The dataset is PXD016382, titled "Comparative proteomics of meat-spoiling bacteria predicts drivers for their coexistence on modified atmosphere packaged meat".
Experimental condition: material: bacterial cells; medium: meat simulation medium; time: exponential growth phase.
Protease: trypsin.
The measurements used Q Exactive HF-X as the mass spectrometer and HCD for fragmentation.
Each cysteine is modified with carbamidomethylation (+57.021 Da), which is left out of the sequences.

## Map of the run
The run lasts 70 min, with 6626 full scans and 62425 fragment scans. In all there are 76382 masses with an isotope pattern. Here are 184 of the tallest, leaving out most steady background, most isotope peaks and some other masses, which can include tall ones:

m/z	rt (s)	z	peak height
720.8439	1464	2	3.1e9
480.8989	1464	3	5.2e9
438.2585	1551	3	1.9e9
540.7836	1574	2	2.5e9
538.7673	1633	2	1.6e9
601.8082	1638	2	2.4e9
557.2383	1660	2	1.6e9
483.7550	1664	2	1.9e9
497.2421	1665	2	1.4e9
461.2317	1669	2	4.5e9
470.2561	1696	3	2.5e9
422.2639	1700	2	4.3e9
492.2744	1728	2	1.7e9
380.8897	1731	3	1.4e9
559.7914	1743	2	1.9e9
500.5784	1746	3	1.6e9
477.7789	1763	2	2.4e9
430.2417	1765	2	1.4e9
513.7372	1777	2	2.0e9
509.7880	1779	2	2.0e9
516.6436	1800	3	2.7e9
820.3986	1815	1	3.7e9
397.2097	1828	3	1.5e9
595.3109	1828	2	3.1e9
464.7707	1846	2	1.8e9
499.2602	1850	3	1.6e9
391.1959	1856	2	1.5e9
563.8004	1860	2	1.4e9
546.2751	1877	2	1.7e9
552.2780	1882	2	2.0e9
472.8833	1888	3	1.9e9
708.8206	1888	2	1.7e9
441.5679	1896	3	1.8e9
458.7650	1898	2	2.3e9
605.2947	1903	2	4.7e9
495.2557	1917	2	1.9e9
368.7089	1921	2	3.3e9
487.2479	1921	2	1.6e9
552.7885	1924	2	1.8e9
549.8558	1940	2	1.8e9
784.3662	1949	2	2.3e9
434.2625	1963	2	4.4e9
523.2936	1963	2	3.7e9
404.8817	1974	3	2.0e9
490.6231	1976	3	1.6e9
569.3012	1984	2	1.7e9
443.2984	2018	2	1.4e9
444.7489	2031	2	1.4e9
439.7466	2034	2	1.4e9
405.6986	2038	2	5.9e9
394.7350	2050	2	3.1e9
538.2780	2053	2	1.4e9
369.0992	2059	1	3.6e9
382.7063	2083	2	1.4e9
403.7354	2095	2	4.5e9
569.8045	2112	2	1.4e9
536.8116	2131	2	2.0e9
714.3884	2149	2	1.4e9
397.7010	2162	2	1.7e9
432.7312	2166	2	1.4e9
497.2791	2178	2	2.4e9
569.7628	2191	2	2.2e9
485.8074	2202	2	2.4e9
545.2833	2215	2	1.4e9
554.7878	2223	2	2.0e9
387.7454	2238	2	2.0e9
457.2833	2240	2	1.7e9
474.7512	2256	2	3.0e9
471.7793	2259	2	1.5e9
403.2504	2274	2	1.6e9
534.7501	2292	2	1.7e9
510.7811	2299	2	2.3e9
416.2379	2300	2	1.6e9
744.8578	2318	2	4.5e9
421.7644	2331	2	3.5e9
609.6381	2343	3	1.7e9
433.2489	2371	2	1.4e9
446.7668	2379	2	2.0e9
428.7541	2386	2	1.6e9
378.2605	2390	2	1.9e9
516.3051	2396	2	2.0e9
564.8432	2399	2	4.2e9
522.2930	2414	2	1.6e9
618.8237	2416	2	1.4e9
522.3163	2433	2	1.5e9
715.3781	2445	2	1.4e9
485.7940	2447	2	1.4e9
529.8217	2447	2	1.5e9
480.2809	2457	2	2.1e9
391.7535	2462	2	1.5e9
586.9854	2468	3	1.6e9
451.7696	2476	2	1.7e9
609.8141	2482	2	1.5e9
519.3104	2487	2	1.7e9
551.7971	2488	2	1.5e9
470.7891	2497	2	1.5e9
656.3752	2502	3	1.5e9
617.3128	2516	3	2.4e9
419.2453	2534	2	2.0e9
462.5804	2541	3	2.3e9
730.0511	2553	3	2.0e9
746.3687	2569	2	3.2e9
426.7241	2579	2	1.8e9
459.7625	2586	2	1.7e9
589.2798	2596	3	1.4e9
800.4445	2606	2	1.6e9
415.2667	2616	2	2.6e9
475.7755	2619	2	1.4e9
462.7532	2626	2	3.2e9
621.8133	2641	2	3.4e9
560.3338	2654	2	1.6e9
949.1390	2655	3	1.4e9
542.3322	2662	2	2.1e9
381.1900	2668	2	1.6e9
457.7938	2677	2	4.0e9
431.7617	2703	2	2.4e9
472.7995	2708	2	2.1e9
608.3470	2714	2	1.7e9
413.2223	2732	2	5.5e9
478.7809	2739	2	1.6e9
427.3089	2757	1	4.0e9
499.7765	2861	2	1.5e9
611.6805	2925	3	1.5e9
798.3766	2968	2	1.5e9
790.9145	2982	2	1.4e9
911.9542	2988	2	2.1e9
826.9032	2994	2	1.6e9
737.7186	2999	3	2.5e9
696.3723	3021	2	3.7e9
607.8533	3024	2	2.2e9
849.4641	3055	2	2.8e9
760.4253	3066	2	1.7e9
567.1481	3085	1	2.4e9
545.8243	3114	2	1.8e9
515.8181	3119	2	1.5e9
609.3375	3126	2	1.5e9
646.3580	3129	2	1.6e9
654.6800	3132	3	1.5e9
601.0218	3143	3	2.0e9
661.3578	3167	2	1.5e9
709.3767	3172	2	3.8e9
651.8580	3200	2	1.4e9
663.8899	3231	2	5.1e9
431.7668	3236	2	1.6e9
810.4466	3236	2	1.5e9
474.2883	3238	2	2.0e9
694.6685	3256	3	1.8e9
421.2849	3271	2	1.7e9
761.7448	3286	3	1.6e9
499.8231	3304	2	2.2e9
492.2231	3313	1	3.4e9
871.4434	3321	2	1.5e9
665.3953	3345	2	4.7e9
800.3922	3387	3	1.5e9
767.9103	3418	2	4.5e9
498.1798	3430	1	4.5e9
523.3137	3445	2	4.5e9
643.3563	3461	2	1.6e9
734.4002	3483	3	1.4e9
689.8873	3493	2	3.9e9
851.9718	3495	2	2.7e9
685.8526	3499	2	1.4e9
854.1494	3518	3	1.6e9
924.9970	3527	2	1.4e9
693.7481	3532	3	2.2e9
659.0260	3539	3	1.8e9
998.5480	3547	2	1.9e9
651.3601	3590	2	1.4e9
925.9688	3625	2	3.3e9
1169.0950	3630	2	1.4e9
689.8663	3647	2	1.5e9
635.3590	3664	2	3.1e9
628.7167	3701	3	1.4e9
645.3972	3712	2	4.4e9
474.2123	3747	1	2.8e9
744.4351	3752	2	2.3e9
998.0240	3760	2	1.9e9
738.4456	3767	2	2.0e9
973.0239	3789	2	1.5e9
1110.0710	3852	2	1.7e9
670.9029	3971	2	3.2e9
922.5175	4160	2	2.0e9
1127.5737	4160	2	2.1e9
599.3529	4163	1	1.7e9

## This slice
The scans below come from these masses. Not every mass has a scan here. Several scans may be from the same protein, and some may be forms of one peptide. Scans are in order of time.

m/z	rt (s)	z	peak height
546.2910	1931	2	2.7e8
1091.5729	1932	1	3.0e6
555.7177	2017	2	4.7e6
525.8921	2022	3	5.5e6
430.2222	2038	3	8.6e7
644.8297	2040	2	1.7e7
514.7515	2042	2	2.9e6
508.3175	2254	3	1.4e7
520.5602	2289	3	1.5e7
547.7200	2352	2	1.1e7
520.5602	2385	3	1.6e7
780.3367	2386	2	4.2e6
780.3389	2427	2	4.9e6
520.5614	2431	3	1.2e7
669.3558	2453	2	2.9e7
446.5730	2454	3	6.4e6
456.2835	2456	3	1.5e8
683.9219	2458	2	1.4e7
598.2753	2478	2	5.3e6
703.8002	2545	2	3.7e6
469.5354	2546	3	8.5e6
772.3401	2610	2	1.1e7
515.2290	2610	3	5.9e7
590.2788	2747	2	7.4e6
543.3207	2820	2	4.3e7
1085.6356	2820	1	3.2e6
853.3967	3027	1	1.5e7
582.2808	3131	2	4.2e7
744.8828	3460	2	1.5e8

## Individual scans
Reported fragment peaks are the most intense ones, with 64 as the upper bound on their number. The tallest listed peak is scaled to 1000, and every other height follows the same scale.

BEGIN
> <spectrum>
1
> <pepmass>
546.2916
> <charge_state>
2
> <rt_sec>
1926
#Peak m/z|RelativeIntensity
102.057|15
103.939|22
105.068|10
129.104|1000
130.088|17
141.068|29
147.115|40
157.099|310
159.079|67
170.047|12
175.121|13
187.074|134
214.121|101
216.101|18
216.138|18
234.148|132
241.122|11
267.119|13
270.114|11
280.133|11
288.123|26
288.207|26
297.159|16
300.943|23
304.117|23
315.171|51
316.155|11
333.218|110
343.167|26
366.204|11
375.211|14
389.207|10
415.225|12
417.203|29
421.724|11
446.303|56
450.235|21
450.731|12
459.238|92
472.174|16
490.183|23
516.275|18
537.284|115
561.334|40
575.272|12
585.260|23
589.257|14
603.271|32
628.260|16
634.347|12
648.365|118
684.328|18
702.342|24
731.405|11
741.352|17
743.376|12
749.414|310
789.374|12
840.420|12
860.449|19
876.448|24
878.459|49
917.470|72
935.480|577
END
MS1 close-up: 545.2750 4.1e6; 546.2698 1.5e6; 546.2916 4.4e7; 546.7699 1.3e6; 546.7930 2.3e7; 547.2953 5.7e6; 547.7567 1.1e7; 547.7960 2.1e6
Peaks accounted for: 147.115 [y1]; 234.148 [y2]; 333.218 [y3]; 446.303 [y4]; 561.334 [y5]; 648.365 [y6]; 749.414 [y7]; 375.211 [y7^2]; 878.459 [y8]; 935.480 [y9]; 157.099 [b2]; 214.121 [b3]; 343.167 [b4]; 130.088 [y1-17]; 216.138 [y2-18]; 731.405 [y7-18]; 366.204 [y7-18^2]; 860.449 [y8-18]; 917.470 [y9-18]; 459.238 [y9-18^2]; 628.260 [b7-18]; 741.352 [b8-18]; 840.420 [b9-18]; 129.104 [a2]; 315.171 [a4]; 537.284 [parent-18^2]; 159.079 [GE-28 internal]; 187.074 [GE internal]; 270.114 [GET-18 internal]; 288.123 [GET internal]; 304.117 [TSD internal]; 316.155 [SDI internal]; 415.225 [SDIV internal]; 417.203 [TSDI internal]; 102.057 [imm E]
Leading candidate: GVGETSDIVSK
Probability correct: 99%
Alternatives: none in contention
From: Histidine--tRNA ligase (hisS, A0AAW9JWI3)

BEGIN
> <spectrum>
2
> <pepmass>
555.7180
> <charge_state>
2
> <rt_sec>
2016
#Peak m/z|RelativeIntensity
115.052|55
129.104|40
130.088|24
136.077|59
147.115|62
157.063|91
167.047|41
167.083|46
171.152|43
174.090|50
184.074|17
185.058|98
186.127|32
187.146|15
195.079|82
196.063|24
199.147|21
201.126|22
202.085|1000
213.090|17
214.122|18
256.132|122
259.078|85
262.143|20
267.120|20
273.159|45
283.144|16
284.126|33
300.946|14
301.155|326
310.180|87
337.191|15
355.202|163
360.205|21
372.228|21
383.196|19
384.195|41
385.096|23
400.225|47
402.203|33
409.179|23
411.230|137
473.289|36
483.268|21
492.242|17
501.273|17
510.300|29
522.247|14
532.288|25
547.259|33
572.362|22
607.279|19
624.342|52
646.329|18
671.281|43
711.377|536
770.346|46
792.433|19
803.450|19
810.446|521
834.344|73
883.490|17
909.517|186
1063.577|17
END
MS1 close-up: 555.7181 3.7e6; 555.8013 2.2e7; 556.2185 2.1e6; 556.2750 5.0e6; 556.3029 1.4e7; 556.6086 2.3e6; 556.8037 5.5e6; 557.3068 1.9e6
Peaks accounted for: 147.115 [y1]; 262.143 [y2]; 409.179 [y3]; 671.281 [y5]; 834.344 [y6]; 129.104 [y1-18]; 130.088 [y1-17]; 607.279 [y5-64]; 770.346 [y6-64]; 213.090 [b2-64]; 259.078 [b2-18]; 136.077 [imm Y]
Leading candidate: EM[Oxidation]YDFM[Oxidation]DK
Probability correct: 90%
Alternatives: none in contention
From: Histidine--tRNA ligase (hisS, A0AAW9JWI3)

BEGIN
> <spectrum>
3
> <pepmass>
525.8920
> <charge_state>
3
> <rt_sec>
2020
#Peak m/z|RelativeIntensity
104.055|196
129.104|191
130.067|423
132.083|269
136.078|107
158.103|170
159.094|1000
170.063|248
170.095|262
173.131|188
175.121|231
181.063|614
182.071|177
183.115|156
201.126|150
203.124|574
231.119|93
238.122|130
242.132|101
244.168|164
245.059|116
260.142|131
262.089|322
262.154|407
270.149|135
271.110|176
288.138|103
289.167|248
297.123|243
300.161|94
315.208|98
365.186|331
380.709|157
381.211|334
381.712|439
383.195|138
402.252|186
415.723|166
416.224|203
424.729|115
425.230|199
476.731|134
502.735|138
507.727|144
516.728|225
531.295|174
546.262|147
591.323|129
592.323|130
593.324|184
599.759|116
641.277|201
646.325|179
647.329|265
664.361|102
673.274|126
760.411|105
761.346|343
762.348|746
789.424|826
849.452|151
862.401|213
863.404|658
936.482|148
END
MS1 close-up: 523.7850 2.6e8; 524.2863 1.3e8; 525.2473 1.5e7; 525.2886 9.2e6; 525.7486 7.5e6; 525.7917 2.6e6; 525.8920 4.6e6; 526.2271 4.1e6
Peaks accounted for: 175.121 [y1]; 599.759 [y9^2]; 673.274 [y10^2]; 231.119 [b2]; 203.124 [a2]; 104.055 [imm M]; 136.078 [imm Y]
Leading candidate: MVM[Oxidation]GDYQFHEM[Oxidation]R
Probability correct: 90%
Alternatives: none in contention
From: Histidine--tRNA ligase (hisS, A0AAW9JWI3)

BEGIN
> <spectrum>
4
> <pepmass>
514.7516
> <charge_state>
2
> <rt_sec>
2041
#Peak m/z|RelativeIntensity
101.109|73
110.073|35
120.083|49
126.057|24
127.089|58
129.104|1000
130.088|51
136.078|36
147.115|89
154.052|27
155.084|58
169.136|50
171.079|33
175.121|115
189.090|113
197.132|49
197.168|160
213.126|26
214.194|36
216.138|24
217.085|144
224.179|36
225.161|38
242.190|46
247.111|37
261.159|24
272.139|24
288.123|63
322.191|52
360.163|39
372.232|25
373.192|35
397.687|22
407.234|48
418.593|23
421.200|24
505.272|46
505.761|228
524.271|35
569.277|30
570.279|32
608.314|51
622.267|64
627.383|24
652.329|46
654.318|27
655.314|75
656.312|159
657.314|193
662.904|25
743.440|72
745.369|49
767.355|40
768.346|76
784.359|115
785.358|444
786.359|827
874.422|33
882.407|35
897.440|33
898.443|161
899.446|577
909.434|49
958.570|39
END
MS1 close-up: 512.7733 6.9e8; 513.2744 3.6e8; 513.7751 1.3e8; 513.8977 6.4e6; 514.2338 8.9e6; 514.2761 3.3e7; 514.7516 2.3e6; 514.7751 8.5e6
Peaks accounted for: 147.115 [y1]; 407.234 [y3]; 608.314 [y5]; 745.369 [y6]; 373.192 [y6^2]; 874.422 [y7]; 155.084 [b2]; 622.267 [b6]; 360.163 [b7^2]; 129.104 [y1-18]; 130.088 [y1-17]; 127.089 [a2]; 101.109 [imm K]; 110.073 [imm H]; 136.078 [imm Y]
Leading candidate: GPEHSNPYK
Probability correct: 85%
Alternatives: anything else 15%
From: Histidine--tRNA ligase (hisS, A0AAW9JWI3)

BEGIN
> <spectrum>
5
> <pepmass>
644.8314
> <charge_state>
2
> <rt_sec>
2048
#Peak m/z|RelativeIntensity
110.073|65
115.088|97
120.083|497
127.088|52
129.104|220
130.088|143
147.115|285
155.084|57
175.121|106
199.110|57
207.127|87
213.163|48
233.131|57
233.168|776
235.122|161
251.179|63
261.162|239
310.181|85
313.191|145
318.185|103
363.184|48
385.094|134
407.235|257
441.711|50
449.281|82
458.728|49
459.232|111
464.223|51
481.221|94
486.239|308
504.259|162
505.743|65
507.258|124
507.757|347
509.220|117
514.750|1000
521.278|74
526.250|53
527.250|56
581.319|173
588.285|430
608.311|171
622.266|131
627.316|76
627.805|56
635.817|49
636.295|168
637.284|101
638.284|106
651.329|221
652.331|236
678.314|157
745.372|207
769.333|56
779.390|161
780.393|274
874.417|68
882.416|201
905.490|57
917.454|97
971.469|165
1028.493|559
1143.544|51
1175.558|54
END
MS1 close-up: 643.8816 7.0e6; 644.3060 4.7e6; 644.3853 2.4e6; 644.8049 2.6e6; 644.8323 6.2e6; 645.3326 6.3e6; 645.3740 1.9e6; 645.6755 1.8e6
Relative to scan 4, this peptide measures about 260.16 Da heavier. The two peak together, so the shorter may have broken off the longer in the ion source. Shared peaks include scan 4's y1, y3, y5, y6 and y7. Shifted by that mass: scan 4's b6 to 882.416 (b8 here).
Peaks accounted for: 147.115 [y1]; 310.181 [y2]; 407.235 [y3]; 521.278 [y4]; 608.311 [y5]; 745.372 [y6]; 874.417 [y7]; 971.469 [y8]; 486.239 [y8^2]; 1028.493 [y9]; 514.750 [y9^2]; 1175.558 [y10]; 588.285 [y10^2]; 261.162 [b2]; 318.185 [b3]; 882.416 [b8]; 441.711 [b8^2]; 129.104 [y1-18]; 130.088 [y1-17]; 505.743 [y9-18^2]; 233.168 [a2]; 635.817 [parent-18^2]; 127.088 [GP-28 internal]; 155.084 [GP internal]; 110.073 [imm H]; 120.083 [imm F]
Leading candidate: LFGPEHSNPYK
Probability correct: 99%
Alternatives: none in contention
From: Histidine--tRNA ligase (hisS, A0AAW9JWI3)

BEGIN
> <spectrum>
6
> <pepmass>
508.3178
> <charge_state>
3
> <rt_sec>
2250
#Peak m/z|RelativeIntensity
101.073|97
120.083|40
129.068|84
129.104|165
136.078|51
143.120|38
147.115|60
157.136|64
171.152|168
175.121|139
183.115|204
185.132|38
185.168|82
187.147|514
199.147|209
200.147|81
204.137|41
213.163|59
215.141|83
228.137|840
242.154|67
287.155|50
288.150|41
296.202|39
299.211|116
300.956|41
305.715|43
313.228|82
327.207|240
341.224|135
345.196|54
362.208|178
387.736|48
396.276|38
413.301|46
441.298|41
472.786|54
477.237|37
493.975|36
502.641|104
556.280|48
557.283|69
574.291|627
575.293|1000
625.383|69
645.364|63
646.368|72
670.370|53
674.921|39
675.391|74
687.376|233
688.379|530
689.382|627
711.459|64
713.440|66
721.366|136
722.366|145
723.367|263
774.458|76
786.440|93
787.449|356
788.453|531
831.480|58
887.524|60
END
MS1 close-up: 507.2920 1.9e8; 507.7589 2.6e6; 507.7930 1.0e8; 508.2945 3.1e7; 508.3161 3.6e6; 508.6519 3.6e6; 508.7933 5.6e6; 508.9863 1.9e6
Peaks accounted for: no assignments
Leading candidate: unknown

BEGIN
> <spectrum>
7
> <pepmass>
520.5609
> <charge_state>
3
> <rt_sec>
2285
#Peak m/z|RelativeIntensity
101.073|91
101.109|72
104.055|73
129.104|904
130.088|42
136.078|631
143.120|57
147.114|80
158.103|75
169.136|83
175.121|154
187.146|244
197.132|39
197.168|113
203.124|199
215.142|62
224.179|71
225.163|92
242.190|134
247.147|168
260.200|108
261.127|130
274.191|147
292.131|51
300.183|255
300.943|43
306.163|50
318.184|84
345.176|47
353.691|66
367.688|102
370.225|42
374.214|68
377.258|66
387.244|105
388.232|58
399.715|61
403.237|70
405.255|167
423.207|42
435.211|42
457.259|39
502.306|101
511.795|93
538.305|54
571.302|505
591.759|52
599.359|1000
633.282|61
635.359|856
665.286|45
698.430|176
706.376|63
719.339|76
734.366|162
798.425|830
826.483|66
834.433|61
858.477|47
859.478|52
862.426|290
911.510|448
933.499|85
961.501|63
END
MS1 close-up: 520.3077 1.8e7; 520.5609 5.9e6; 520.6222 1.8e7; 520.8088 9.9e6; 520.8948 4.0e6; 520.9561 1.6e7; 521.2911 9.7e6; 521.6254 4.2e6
Peaks accounted for: 175.121 [y1]; 306.163 [y2]; 719.339 [y5]; 591.759 [y9^2]; 203.124 [a2]; 104.055 [imm M]; 136.078 [imm Y]
Leading candidate: MVM[Oxidation]GDYQFHEMR
Probability correct: 70%
Alternatives: M[Oxidation]VMGDYQFHEMR 20%
The doubt is over which residue is modified.
From: Histidine--tRNA ligase (hisS, A0AAW9JWI3)

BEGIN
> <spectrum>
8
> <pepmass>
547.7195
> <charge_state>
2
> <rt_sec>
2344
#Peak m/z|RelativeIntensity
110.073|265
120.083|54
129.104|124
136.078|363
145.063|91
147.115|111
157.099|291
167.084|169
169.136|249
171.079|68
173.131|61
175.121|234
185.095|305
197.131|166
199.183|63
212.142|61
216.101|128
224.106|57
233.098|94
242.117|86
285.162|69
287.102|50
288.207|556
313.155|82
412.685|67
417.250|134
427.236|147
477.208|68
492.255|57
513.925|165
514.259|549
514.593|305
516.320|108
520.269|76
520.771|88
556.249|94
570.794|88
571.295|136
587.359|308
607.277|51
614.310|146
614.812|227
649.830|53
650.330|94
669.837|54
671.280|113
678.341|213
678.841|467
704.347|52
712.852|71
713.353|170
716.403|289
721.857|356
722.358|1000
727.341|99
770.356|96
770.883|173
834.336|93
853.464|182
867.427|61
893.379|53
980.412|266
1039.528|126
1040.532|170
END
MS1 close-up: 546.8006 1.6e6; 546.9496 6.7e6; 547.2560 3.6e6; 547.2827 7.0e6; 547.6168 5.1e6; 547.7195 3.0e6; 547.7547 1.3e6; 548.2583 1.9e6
Against scan 2, this peptide measures about 16.00 Da lighter. Recurring here: that scan's y1, y5 and y6.
Peaks accounted for: 147.115 [y1]; 556.249 [y4]; 671.280 [y5]; 834.336 [y6]; 233.098 [a2]; 120.083 [imm F]; 136.078 [imm Y]
Leading candidate: EMYDFM[Oxidation]DK
Probability correct: 90%
Alternatives: none in contention
From: Histidine--tRNA ligase (hisS, A0AAW9JWI3)

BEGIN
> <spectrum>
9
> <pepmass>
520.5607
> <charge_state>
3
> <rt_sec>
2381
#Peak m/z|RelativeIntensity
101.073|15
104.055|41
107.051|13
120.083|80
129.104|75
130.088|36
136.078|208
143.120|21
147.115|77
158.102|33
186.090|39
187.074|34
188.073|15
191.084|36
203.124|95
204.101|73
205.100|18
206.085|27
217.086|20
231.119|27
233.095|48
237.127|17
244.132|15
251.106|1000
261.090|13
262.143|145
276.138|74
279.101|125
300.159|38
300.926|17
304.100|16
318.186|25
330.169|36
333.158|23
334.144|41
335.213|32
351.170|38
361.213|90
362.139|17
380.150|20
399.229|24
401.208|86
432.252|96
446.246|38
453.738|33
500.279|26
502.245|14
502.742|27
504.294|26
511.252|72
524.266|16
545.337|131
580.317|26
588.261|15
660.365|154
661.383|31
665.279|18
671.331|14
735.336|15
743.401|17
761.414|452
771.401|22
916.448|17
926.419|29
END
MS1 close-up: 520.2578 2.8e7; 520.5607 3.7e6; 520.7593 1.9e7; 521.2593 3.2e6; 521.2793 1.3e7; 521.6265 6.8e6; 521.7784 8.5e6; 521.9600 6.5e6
Peaks accounted for: 588.261 [y4]; 735.336 [y5]; 665.279 [y10^2]; 231.119 [b2]; 203.124 [a2]; 104.055 [imm M]; 120.083 [imm F]; 136.078 [imm Y]
Leading candidate: MVMGDYQFHEM[Oxidation]R
Probability correct: 90%
Alternatives: none in contention
From: Histidine--tRNA ligase (hisS, A0AAW9JWI3)

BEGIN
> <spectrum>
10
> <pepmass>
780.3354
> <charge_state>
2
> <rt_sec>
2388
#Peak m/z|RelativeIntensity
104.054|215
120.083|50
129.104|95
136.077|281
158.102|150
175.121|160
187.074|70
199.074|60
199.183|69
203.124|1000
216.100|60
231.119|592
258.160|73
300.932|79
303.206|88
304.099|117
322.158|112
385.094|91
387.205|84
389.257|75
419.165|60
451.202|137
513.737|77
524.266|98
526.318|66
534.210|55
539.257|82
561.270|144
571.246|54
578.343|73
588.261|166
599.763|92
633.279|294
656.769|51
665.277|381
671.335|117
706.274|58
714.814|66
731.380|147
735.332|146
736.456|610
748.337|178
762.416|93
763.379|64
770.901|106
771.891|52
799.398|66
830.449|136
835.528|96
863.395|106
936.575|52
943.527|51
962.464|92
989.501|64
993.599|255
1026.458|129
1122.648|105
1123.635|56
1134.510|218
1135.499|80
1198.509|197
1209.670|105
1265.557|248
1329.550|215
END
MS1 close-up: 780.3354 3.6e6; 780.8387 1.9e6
Same neutral mass as scan 9, at another charge and at about the same time. Shared peaks include scan 9's b2, y4, y5 and y10^2.
Peaks accounted for: 175.121 [y1]; 322.158 [y2]; 451.202 [y3]; 588.261 [y4]; 735.332 [y5]; 863.395 [y6]; 1026.458 [y7]; 513.737 [y7^2]; 571.246 [y8^2]; 1198.509 [y9]; 599.763 [y9^2]; 1329.550 [y10]; 665.277 [y10^2]; 714.814 [y11^2]; 231.119 [b2]; 534.210 [b5]; 258.160 [y2-64]; 387.205 [y3-64]; 524.266 [y4-64]; 671.335 [y5-64]; 799.398 [y6-64]; 962.464 [y7-64]; 1134.510 [y9-64]; 1265.557 [y10-64]; 633.279 [y10-64^2]; 656.769 [y10-17^2]; 203.124 [a2]; 748.337 [parent-64^2]; 304.099 [MGD internal]; 104.054 [imm M]; 120.083 [imm F]; 136.077 [imm Y]
Leading candidate: MVMGDYQFHEM[Oxidation]R
Probability correct: 99%
Alternatives: none in contention
From: Histidine--tRNA ligase (hisS, A0AAW9JWI3)

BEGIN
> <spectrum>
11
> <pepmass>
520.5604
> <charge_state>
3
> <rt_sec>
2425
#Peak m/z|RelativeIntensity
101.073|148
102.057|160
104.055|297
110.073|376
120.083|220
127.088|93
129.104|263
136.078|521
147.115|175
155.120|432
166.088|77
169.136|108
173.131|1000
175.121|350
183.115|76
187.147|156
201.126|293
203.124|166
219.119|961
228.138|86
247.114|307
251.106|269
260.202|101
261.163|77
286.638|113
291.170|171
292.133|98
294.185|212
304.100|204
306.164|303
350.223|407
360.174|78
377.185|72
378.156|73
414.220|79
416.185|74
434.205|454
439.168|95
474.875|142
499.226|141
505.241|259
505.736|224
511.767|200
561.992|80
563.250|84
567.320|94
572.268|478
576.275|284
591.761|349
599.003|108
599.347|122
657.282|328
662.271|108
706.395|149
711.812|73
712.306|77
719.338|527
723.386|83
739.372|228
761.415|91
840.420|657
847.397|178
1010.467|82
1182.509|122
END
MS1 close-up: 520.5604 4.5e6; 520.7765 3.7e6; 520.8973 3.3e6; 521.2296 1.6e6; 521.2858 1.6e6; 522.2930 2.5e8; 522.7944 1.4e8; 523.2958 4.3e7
Peaks accounted for: 175.121 [y1]; 306.164 [y2]; 572.268 [y4]; 286.638 [y4^2]; 719.338 [y5]; 360.174 [y5^2]; 847.397 [y6]; 1010.467 [y7]; 505.736 [y7^2]; 563.250 [y8^2]; 1182.509 [y9]; 591.761 [y9^2]; 657.282 [y10^2]; 247.114 [b2]; 378.156 [b3]; 183.115 [b2-64]; 219.119 [a2]; 499.226 [parent-64^3]; 292.133 [YQ internal]; 304.100 [MGD internal]; 101.073 [imm Q]; 102.057 [imm E]; 104.055 [imm M]; 110.073 [imm H]; 120.083 [imm F]; 136.078 [imm Y]
Leading candidate: M[Oxidation]VMGDYQFHEMR
Probability correct: 99%
Alternatives: none in contention
From: Histidine--tRNA ligase (hisS, A0AAW9JWI3)
Apparently also in the isolation window: SLTGDYLSGK (2+, m/z 520.77): 147.115 [y1]; 201.126 [b2]; 291.170 [y3]; 567.320 [y5]; 739.372 [y7]; 840.420 [y8]

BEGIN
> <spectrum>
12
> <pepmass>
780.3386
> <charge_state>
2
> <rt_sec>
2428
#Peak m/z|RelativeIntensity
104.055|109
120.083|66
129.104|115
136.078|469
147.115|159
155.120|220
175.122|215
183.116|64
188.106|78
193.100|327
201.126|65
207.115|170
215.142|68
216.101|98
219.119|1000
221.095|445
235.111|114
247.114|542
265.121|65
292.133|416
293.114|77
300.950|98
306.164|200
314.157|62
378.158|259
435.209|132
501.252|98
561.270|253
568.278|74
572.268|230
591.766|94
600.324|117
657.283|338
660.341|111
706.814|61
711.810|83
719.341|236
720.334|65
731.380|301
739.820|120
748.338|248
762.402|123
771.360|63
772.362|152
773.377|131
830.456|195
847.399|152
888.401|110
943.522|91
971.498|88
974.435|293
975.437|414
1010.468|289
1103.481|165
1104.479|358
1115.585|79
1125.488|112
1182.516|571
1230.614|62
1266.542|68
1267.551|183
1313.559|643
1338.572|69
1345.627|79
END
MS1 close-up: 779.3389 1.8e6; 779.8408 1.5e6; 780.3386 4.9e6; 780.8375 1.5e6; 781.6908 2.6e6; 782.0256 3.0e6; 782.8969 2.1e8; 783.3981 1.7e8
Same neutral mass as scan 11, in a different charge state and at about the same time. The peaks in common include scan 11's y2, y4, y5, y6, y7, y9, y9^2 and y10^2.
Peaks accounted for: 175.122 [y1]; 306.164 [y2]; 435.209 [y3]; 572.268 [y4]; 719.341 [y5]; 847.399 [y6]; 1010.468 [y7]; 1125.488 [y8]; 1182.516 [y9]; 591.766 [y9^2]; 1313.559 [y10]; 657.283 [y10^2]; 706.814 [y11^2]; 247.114 [b2]; 378.158 [b3]; 183.116 [b2-64]; 314.157 [b3-64]; 219.119 [a2]; 748.338 [parent-64^2]; 104.055 [imm M]; 120.083 [imm F]; 136.078 [imm Y]
Leading candidate: M[Oxidation]VMGDYQFHEMR
Probability correct: 99%
Alternatives: none in contention
From: Histidine--tRNA ligase (hisS, A0AAW9JWI3)
Apparently also in the isolation window: GYAYESDGDVYYR (2+, m/z 779.34): 221.095 [b2]; 292.133 [b3]; 501.252 [y3]; 600.324 [y4]; 974.435 [y8]; 1103.481 [y9]; 1266.542 [y10]

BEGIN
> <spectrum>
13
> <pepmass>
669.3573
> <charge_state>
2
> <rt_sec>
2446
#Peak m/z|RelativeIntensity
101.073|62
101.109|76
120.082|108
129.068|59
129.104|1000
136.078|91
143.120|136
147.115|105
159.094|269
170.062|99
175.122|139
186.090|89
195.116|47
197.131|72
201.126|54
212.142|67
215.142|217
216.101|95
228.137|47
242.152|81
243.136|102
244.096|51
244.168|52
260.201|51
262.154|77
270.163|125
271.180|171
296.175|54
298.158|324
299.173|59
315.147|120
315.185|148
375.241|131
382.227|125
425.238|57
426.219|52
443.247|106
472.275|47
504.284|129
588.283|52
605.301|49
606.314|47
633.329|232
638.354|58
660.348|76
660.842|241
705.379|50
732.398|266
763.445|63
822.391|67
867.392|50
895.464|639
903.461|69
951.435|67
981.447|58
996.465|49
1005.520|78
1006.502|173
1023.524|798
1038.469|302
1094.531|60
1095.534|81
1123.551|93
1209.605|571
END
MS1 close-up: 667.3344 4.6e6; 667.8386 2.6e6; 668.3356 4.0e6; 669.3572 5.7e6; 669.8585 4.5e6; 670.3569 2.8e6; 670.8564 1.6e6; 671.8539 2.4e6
Peaks accounted for: 175.122 [y1]; 262.154 [y2]; 375.241 [y3]; 504.284 [y4]; 633.329 [y5]; 732.398 [y6]; 895.464 [y7]; 1023.524 [y8]; 1209.605 [y9]; 605.301 [y9^2]; 315.185 [b2]; 443.247 [b3]; 606.314 [b4]; 705.379 [b5]; 1005.520 [y8-18]; 1006.502 [y8-17]; 298.158 [b2-17]; 425.238 [b3-18]; 426.219 [b3-17]; 101.109 [a1]; 660.348 [parent-18^2]; 660.842 [parent-17^2]; 201.126 [IS internal]; 215.142 [EI-28 internal]; 243.136 [EI internal]; 315.147 [WQ internal]; 101.073 [imm Q]; 136.078 [imm Y]; 159.094 [imm W]
Leading candidate: KWQYVEEISR
Probability correct: 99%
Alternatives: none in contention
From: Histidine--tRNA ligase (hisS, A0AAW9JWI3)

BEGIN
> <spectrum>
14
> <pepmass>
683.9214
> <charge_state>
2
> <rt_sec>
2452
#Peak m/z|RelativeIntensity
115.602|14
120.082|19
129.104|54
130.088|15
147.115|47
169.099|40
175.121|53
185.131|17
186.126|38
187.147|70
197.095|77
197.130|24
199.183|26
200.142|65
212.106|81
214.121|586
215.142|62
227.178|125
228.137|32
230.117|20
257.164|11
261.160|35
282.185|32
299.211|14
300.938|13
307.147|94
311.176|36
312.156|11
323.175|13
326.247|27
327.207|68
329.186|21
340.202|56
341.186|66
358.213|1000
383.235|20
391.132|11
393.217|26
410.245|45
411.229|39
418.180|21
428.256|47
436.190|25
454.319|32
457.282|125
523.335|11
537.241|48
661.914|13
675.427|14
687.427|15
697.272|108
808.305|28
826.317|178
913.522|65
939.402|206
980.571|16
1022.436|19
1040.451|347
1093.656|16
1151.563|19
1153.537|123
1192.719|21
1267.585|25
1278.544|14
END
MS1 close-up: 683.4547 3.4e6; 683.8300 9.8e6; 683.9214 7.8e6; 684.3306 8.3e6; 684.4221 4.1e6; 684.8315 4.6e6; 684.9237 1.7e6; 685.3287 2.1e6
Peaks accounted for: 175.121 [y1]; 687.427 [y7]; 913.522 [y9]; 185.131 [b2]; 454.319 [b4]; 980.571 [b10]; 1093.656 [b11]; 1192.719 [b12]; 257.164 [y2-17]
Leading candidate: LALRPEGTAAIVR
Probability correct: 90%
Alternatives: none in contention
From: Histidine--tRNA ligase (hisS, A0AAW9JWI3)
Apparently also in the isolation window: VNITLECTECK (2+, m/z 683.83): 147.115 [y1]; 214.121 [b2]; 307.147 [y2]; 327.207 [b3]; 428.256 [b4]; 436.190 [y3]; 537.241 [y4]; 697.272 [y5]; 826.317 [y6]; 939.402 [y7]; 1040.451 [y8]; 1153.537 [y9]; 1267.585 [y10]

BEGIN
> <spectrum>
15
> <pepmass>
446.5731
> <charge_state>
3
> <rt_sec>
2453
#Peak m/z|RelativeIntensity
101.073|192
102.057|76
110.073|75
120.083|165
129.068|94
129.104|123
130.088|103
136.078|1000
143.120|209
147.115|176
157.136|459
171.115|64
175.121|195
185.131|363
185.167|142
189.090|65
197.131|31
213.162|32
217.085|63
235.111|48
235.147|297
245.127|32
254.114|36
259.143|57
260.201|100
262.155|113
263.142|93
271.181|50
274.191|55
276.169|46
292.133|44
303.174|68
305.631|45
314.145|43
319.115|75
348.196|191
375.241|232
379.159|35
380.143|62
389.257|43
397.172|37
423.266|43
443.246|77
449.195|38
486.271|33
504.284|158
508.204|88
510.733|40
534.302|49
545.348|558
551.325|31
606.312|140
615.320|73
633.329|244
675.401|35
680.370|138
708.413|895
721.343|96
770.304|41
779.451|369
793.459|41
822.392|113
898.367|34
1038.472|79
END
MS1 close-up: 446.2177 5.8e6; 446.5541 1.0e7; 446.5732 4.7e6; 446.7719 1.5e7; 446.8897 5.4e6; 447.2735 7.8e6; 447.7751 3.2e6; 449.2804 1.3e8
The same neutral mass as scan 13, in a different charge state and at about the same time. The peaks in common include scan 13's b3, b4, y1, y2, y3, y4 and y5.
Peaks accounted for: 175.121 [y1]; 262.155 [y2]; 375.241 [y3]; 504.284 [y4]; 633.329 [y5]; 443.246 [b3]; 606.312 [b4]; 245.127 [y2-17]; 486.271 [y4-18]; 615.320 [y5-18]; 101.073 [imm Q]; 102.057 [imm E]; 136.078 [imm Y]
Leading candidate: KWQYVEEISR
Probability correct: 99%
Alternatives: none in contention
From: Histidine--tRNA ligase (hisS, A0AAW9JWI3)
Apparently also in the isolation window: LAYVGITR (2+, m/z 446.77): 185.131 [b2]; 276.169 [y2]; 348.196 [b3]; 389.257 [y3]; 545.348 [y5]; 708.413 [y6]; 779.451 [y7]

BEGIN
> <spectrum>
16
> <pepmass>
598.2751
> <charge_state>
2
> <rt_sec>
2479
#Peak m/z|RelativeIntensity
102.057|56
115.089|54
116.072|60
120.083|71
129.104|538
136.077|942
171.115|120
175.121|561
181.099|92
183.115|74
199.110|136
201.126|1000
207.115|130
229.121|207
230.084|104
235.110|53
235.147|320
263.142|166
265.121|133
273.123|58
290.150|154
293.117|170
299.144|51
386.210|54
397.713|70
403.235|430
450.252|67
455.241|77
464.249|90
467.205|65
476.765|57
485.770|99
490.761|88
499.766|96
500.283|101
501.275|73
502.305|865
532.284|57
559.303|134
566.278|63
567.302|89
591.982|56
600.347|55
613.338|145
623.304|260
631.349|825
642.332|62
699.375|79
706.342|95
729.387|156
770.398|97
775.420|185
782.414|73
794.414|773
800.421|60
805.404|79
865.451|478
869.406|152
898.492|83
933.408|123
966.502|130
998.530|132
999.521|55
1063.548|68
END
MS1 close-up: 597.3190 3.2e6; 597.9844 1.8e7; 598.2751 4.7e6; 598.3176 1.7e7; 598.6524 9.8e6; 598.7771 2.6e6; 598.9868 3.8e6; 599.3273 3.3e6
Peaks accounted for: 175.121 [y1]; 566.278 [y4]; 623.304 [y5]; 933.408 [y7]; 467.205 [y7^2]; 263.142 [b2]; 559.303 [y5-64]; 706.342 [y6-64]; 869.406 [y7-64]; 235.147 [a2]; 120.083 [imm F]; 136.077 [imm Y]
Leading candidate: VYYM[Oxidation]GPM[Oxidation]FR
Probability correct: 95%
Alternatives: none in contention
From: Histidine--tRNA ligase (hisS, A0AAW9JWI3)
Apparently also in the isolation window: DLKKDEPTAYEVLDR (3+, m/z 597.98): 229.121 [b2]; 290.150 [y2]; 403.235 [y3]; 502.305 [y4]; 600.347 [b5]; 631.349 [y5]; 729.387 [b6]; 794.414 [y6]; 865.451 [y7]; 966.502 [y8]; 998.530 [b9]; 1063.548 [y9]

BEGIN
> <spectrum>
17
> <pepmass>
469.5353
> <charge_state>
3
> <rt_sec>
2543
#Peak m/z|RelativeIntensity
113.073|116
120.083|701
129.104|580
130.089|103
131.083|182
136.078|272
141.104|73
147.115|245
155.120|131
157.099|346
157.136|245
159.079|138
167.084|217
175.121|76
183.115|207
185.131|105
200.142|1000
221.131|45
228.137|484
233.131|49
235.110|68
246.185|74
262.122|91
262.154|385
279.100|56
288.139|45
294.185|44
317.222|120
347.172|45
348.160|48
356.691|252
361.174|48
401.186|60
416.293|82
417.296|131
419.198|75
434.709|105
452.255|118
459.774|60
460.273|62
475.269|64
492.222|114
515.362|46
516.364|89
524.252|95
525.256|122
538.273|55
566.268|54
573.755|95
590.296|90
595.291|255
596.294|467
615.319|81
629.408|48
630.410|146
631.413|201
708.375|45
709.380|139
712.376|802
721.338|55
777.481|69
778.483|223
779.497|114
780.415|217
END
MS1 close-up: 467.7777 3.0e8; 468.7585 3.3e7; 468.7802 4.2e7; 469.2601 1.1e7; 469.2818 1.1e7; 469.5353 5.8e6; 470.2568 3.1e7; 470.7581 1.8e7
Peaks accounted for: 175.121 [y1]; 347.172 [y3]; 475.269 [y4]; 590.296 [y5]; 721.338 [y6]; 361.174 [y6^2]; 434.709 [y7^2]; 492.222 [y8^2]; 573.755 [y9^2]; 120.083 [imm F]; 136.078 [imm Y]
Leading candidate: EMYDFMDKGDR
Probability correct: 99%
Alternatives: none in contention
From: Histidine--tRNA ligase (hisS, A0AAW9JWI3)
Apparently also in the isolation window: GVAIAFDSR (2+, m/z 468.26): 157.099 [b2]; 228.137 [b3]; 262.154 [y2]; 524.252 [y4]; 595.291 [y5]; 708.375 [y6]

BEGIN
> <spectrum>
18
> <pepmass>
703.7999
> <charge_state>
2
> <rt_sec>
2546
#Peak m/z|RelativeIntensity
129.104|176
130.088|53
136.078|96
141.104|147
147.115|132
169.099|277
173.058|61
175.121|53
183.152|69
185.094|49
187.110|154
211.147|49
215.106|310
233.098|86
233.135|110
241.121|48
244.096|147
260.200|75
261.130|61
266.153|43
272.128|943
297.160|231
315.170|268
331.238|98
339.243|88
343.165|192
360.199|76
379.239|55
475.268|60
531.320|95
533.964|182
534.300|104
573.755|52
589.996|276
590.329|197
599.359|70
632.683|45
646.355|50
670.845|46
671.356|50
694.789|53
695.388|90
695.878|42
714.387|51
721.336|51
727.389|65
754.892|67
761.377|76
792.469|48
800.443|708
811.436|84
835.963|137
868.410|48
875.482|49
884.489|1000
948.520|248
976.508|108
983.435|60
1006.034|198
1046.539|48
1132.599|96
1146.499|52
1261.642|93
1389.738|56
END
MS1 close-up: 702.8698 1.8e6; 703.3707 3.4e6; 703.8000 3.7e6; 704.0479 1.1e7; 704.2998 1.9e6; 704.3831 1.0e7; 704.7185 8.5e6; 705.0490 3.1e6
Same neutral mass as scan 17, at another charge and at about the same time. The peaks in common include that scan's y1, y4, y6 and y9^2.
Peaks accounted for: 175.121 [y1]; 475.268 [y4]; 721.336 [y6]; 868.410 [y7]; 983.435 [y8]; 1146.499 [y9]; 573.755 [y9^2]; 233.098 [a2]; 694.789 [parent-18^2]; 136.078 [imm Y]
Leading candidate: EMYDFMDKGDR
Probability correct: 90%
Alternatives: none in contention
From: Histidine--tRNA ligase (hisS, A0AAW9JWI3)

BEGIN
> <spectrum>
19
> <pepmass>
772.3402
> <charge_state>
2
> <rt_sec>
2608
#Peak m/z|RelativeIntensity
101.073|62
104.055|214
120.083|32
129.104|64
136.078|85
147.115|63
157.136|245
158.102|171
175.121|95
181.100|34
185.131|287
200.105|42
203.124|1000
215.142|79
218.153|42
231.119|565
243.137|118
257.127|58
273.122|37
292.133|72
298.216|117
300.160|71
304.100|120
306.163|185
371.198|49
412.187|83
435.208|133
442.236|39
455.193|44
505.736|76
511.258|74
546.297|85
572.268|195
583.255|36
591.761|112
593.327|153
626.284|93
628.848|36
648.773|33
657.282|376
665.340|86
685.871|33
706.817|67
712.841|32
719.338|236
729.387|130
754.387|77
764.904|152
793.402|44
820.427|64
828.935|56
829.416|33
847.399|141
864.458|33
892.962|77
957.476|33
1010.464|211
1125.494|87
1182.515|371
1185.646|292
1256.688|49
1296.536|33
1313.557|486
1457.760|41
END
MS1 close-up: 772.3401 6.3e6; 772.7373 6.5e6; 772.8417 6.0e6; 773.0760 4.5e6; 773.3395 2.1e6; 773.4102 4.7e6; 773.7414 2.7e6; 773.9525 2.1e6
Compared with scan 10, the neutral mass is about 15.99 Da lighter. Recurring here: scan 10's b2 and y1. Moved by the same mass: that scan's y2 to 306.163, y3 to 435.208, y4 to 572.268, y5 to 719.338, y6 to 847.399.
Peaks accounted for: 175.121 [y1]; 306.163 [y2]; 435.208 [y3]; 572.268 [y4]; 719.338 [y5]; 847.399 [y6]; 1010.464 [y7]; 505.736 [y7^2]; 1125.494 [y8]; 1182.515 [y9]; 591.761 [y9^2]; 1313.557 [y10]; 657.282 [y10^2]; 706.817 [y11^2]; 231.119 [b2]; 1296.536 [y10-17]; 648.773 [y10-17^2]; 203.124 [a2]; 292.133 [YQ internal]; 304.100 [MGD internal]; 101.073 [imm Q]; 104.055 [imm M]; 120.083 [imm F]; 136.078 [imm Y]
Leading candidate: MVMGDYQFHEMR
Probability correct: 99%
Alternatives: none in contention
From: Histidine--tRNA ligase (hisS, A0AAW9JWI3)

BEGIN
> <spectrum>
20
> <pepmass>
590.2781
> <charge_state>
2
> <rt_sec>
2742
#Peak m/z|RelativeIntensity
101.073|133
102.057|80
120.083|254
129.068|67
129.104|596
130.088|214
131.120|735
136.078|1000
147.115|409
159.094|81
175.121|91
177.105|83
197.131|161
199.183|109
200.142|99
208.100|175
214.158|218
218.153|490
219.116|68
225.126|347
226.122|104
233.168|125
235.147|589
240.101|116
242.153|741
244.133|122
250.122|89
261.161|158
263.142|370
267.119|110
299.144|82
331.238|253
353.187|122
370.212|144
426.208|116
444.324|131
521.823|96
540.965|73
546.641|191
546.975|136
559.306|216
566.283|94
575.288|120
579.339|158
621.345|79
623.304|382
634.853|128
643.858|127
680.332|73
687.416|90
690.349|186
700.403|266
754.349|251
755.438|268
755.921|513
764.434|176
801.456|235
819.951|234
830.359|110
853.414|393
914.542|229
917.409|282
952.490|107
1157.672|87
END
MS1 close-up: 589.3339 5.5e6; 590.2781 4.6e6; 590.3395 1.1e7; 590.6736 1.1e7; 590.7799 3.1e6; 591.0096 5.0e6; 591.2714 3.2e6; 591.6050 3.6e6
Compared with scan 16, the neutral mass is about 15.99 Da lighter. Shared peaks include scan 16's b2, y1, y4 and y5. Moved by the same mass: scan 16's y7 to 917.409.
Peaks accounted for: 175.121 [y1]; 566.283 [y4]; 623.304 [y5]; 754.349 [y6]; 917.409 [y7]; 263.142 [b2]; 426.208 [b3]; 559.306 [y5-64]; 690.349 [y6-64]; 853.414 [y7-64]; 235.147 [a2]; 120.083 [imm F]; 136.078 [imm Y]
Leading candidate: VYYMGPM[Oxidation]FR
Probability correct: 99%
Alternatives: none in contention
From: Histidine--tRNA ligase (hisS, A0AAW9JWI3)

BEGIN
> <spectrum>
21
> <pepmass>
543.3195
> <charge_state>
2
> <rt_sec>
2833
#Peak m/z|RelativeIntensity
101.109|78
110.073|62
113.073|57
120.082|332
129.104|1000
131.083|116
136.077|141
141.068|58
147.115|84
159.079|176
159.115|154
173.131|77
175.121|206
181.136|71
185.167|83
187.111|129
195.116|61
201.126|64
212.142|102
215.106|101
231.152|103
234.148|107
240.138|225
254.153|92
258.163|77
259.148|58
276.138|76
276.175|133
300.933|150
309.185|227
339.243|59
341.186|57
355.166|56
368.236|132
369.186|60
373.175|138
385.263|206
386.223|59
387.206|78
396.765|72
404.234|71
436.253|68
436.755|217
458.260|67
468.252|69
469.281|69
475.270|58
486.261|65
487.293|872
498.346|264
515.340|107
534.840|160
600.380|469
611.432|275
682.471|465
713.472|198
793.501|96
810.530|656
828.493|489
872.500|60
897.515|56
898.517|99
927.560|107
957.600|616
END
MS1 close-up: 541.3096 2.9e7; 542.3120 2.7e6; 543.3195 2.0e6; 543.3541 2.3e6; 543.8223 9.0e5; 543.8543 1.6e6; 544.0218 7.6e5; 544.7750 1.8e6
Peaks accounted for: 147.115 [y1]; 234.148 [y2]; 487.293 [y5]; 600.380 [y6]; 828.493 [y8]; 927.560 [y9]; 159.079 [b2]; 373.175 [b4]; 486.261 [b5]; 129.104 [y1-18]; 469.281 [y5-18]; 141.068 [b2-18]; 240.138 [b3-18]; 355.166 [b4-18]; 468.252 [b5-18]; 131.083 [a2]; 254.153 [PGV internal]; 341.186 [PGVS internal]; 101.109 [imm K]
Leading candidate: GTVDILPGVSK
Probability correct: 99%
Alternatives: none in contention
From: Histidine--tRNA ligase (hisS, A0AAW9JWI3)
Apparently also in the isolation window: KFQAILPLR (2+, m/z 543.35): 175.121 [y1]; 276.175 [b2]; 385.263 [y3]; 404.234 [b3]; 475.270 [b4]; 498.346 [y4]; 611.432 [y5]; 682.471 [y6]; 810.530 [y7]; 957.600 [y8]

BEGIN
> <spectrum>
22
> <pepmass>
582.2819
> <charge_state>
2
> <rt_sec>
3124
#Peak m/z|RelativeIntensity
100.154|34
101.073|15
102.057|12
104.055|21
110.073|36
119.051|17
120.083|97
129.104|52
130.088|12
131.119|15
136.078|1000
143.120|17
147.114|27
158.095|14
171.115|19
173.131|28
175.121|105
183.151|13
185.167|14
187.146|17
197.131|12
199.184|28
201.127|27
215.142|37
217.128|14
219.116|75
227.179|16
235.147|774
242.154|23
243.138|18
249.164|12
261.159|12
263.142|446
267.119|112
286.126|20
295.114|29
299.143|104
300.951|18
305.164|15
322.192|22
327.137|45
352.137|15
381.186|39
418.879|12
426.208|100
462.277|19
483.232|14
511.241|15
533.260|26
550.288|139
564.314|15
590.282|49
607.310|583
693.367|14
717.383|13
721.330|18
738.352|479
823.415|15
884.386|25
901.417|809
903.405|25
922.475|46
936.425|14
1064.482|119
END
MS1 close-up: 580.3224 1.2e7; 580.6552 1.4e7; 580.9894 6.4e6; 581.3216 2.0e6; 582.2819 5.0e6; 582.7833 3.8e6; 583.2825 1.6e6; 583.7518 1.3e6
Relative to scan 20, the neutral mass is about 15.99 Da lighter. Shared peaks include scan 20's b2, b3 and y1. Shifted by that mass: that scan's y4 to 550.288, y5 to 607.310, y6 to 738.352, y7 to 901.417.
Peaks accounted for: 175.121 [y1]; 322.192 [y2]; 550.288 [y4]; 607.310 [y5]; 738.352 [y6]; 901.417 [y7]; 1064.482 [y8]; 263.142 [b2]; 426.208 [b3]; 158.095 [y1-17]; 305.164 [y2-17]; 533.260 [y4-17]; 590.282 [y5-17]; 721.330 [y6-17]; 884.386 [y7-17]; 235.147 [a2]; 267.119 [YM-28 internal]; 286.126 [MGP internal]; 295.114 [YM internal]; 299.143 [YY-28 internal]; 327.137 [YY internal]; 352.137 [YMG internal]; 104.055 [imm M]; 120.083 [imm F]; 136.078 [imm Y]
Leading candidate: VYYMGPMFR
Probability correct: 99%
Alternatives: none in contention
From: Histidine--tRNA ligase (hisS, A0AAW9JWI3)

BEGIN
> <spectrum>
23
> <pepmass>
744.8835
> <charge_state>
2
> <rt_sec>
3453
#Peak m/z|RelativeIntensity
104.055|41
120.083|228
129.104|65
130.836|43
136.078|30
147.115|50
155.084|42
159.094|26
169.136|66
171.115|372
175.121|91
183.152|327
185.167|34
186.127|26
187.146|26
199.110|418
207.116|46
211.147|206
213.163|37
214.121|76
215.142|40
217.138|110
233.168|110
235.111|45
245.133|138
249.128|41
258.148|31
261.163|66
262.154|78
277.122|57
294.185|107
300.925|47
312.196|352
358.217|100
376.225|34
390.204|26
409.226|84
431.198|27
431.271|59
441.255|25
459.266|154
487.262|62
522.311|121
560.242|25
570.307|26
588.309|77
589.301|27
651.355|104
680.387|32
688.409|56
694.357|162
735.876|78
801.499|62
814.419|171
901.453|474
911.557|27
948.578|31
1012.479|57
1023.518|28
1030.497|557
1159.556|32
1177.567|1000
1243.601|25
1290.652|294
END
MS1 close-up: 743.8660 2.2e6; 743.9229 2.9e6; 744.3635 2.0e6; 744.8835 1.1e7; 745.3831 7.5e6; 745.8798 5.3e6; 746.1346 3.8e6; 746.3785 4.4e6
Peaks accounted for: 175.121 [y1]; 262.154 [y2]; 409.226 [y3]; 522.311 [y4]; 651.355 [y5]; 814.419 [y6]; 901.453 [y7]; 1030.497 [y8]; 1177.567 [y9]; 1290.652 [y10]; 694.357 [y11^2]; 199.110 [b2]; 312.196 [b3]; 459.266 [b4]; 588.309 [b5]; 1012.479 [y8-18]; 1159.556 [y9-18]; 294.185 [b3-18]; 441.255 [b4-18]; 171.115 [a2]; 431.271 [a4]; 735.876 [parent-18^2]; 183.152 [PI-28 internal]; 207.116 [FS-28 internal]; 211.147 [PI internal]; 233.168 [IF-28 internal]; 235.111 [FS internal]; 249.128 [FE-28 internal]; 261.163 [IF internal]; 277.122 [FE internal]; 358.217 [PIF internal]; 390.204 [IFE internal]; 487.262 [PIFE internal]; 120.083 [imm F]; 136.078 [imm Y]
Leading candidate: TPIFESYELFSR
Probability correct: 99%
Alternatives: none in contention
From: Histidine--tRNA ligase (hisS, A0AAW9JWI3)

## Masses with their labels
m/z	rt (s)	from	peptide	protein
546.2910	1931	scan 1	GVGETSDIVSK	hisS
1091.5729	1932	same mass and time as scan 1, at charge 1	GVGETSDIVSK	hisS
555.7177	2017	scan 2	EM[Oxidation]YDFM[Oxidation]DK	hisS
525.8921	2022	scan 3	MVM[Oxidation]GDYQFHEM[Oxidation]R	hisS
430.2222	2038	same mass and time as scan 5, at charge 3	LFGPEHSNPYK	hisS
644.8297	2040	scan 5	LFGPEHSNPYK	hisS
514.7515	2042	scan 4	GPEHSNPYK	hisS
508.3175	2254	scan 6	not assigned	-
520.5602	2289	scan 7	MVM[Oxidation]GDYQFHEMR (site uncertain)	hisS
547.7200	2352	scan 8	EMYDFM[Oxidation]DK	hisS
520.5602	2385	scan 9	MVMGDYQFHEM[Oxidation]R	hisS
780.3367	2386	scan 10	MVMGDYQFHEM[Oxidation]R	hisS
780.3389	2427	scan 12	M[Oxidation]VMGDYQFHEMR	hisS
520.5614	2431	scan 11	M[Oxidation]VMGDYQFHEMR	hisS
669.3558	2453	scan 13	KWQYVEEISR	hisS
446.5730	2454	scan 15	KWQYVEEISR	hisS
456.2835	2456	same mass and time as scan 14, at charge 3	LALRPEGTAAIVR	hisS
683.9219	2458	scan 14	LALRPEGTAAIVR	hisS
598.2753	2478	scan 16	VYYM[Oxidation]GPM[Oxidation]FR	hisS
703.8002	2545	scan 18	EMYDFMDKGDR	hisS
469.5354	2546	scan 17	EMYDFMDKGDR	hisS
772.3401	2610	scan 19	MVMGDYQFHEMR	hisS
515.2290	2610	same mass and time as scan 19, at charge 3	MVMGDYQFHEMR	hisS
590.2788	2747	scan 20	VYYMGPM[Oxidation]FR	hisS
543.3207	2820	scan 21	GTVDILPGVSK	hisS
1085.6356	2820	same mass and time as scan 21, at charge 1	GTVDILPGVSK	hisS
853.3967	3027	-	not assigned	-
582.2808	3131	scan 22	VYYMGPMFR	hisS
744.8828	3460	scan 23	TPIFESYELFSR	hisS

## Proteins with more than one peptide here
- Scans 1, 2, 3, 4, 5, 7, 8, 9, 10, 11, 12, 13, 14, 15, 16, 17, 18, 19, 20, 21, 22 and 23: 11 peptides of Histidine--tRNA ligase (hisS, A0AAW9JWI3). These scans cover residues 8-74, 76-88 and 95-114 of its 441 residues.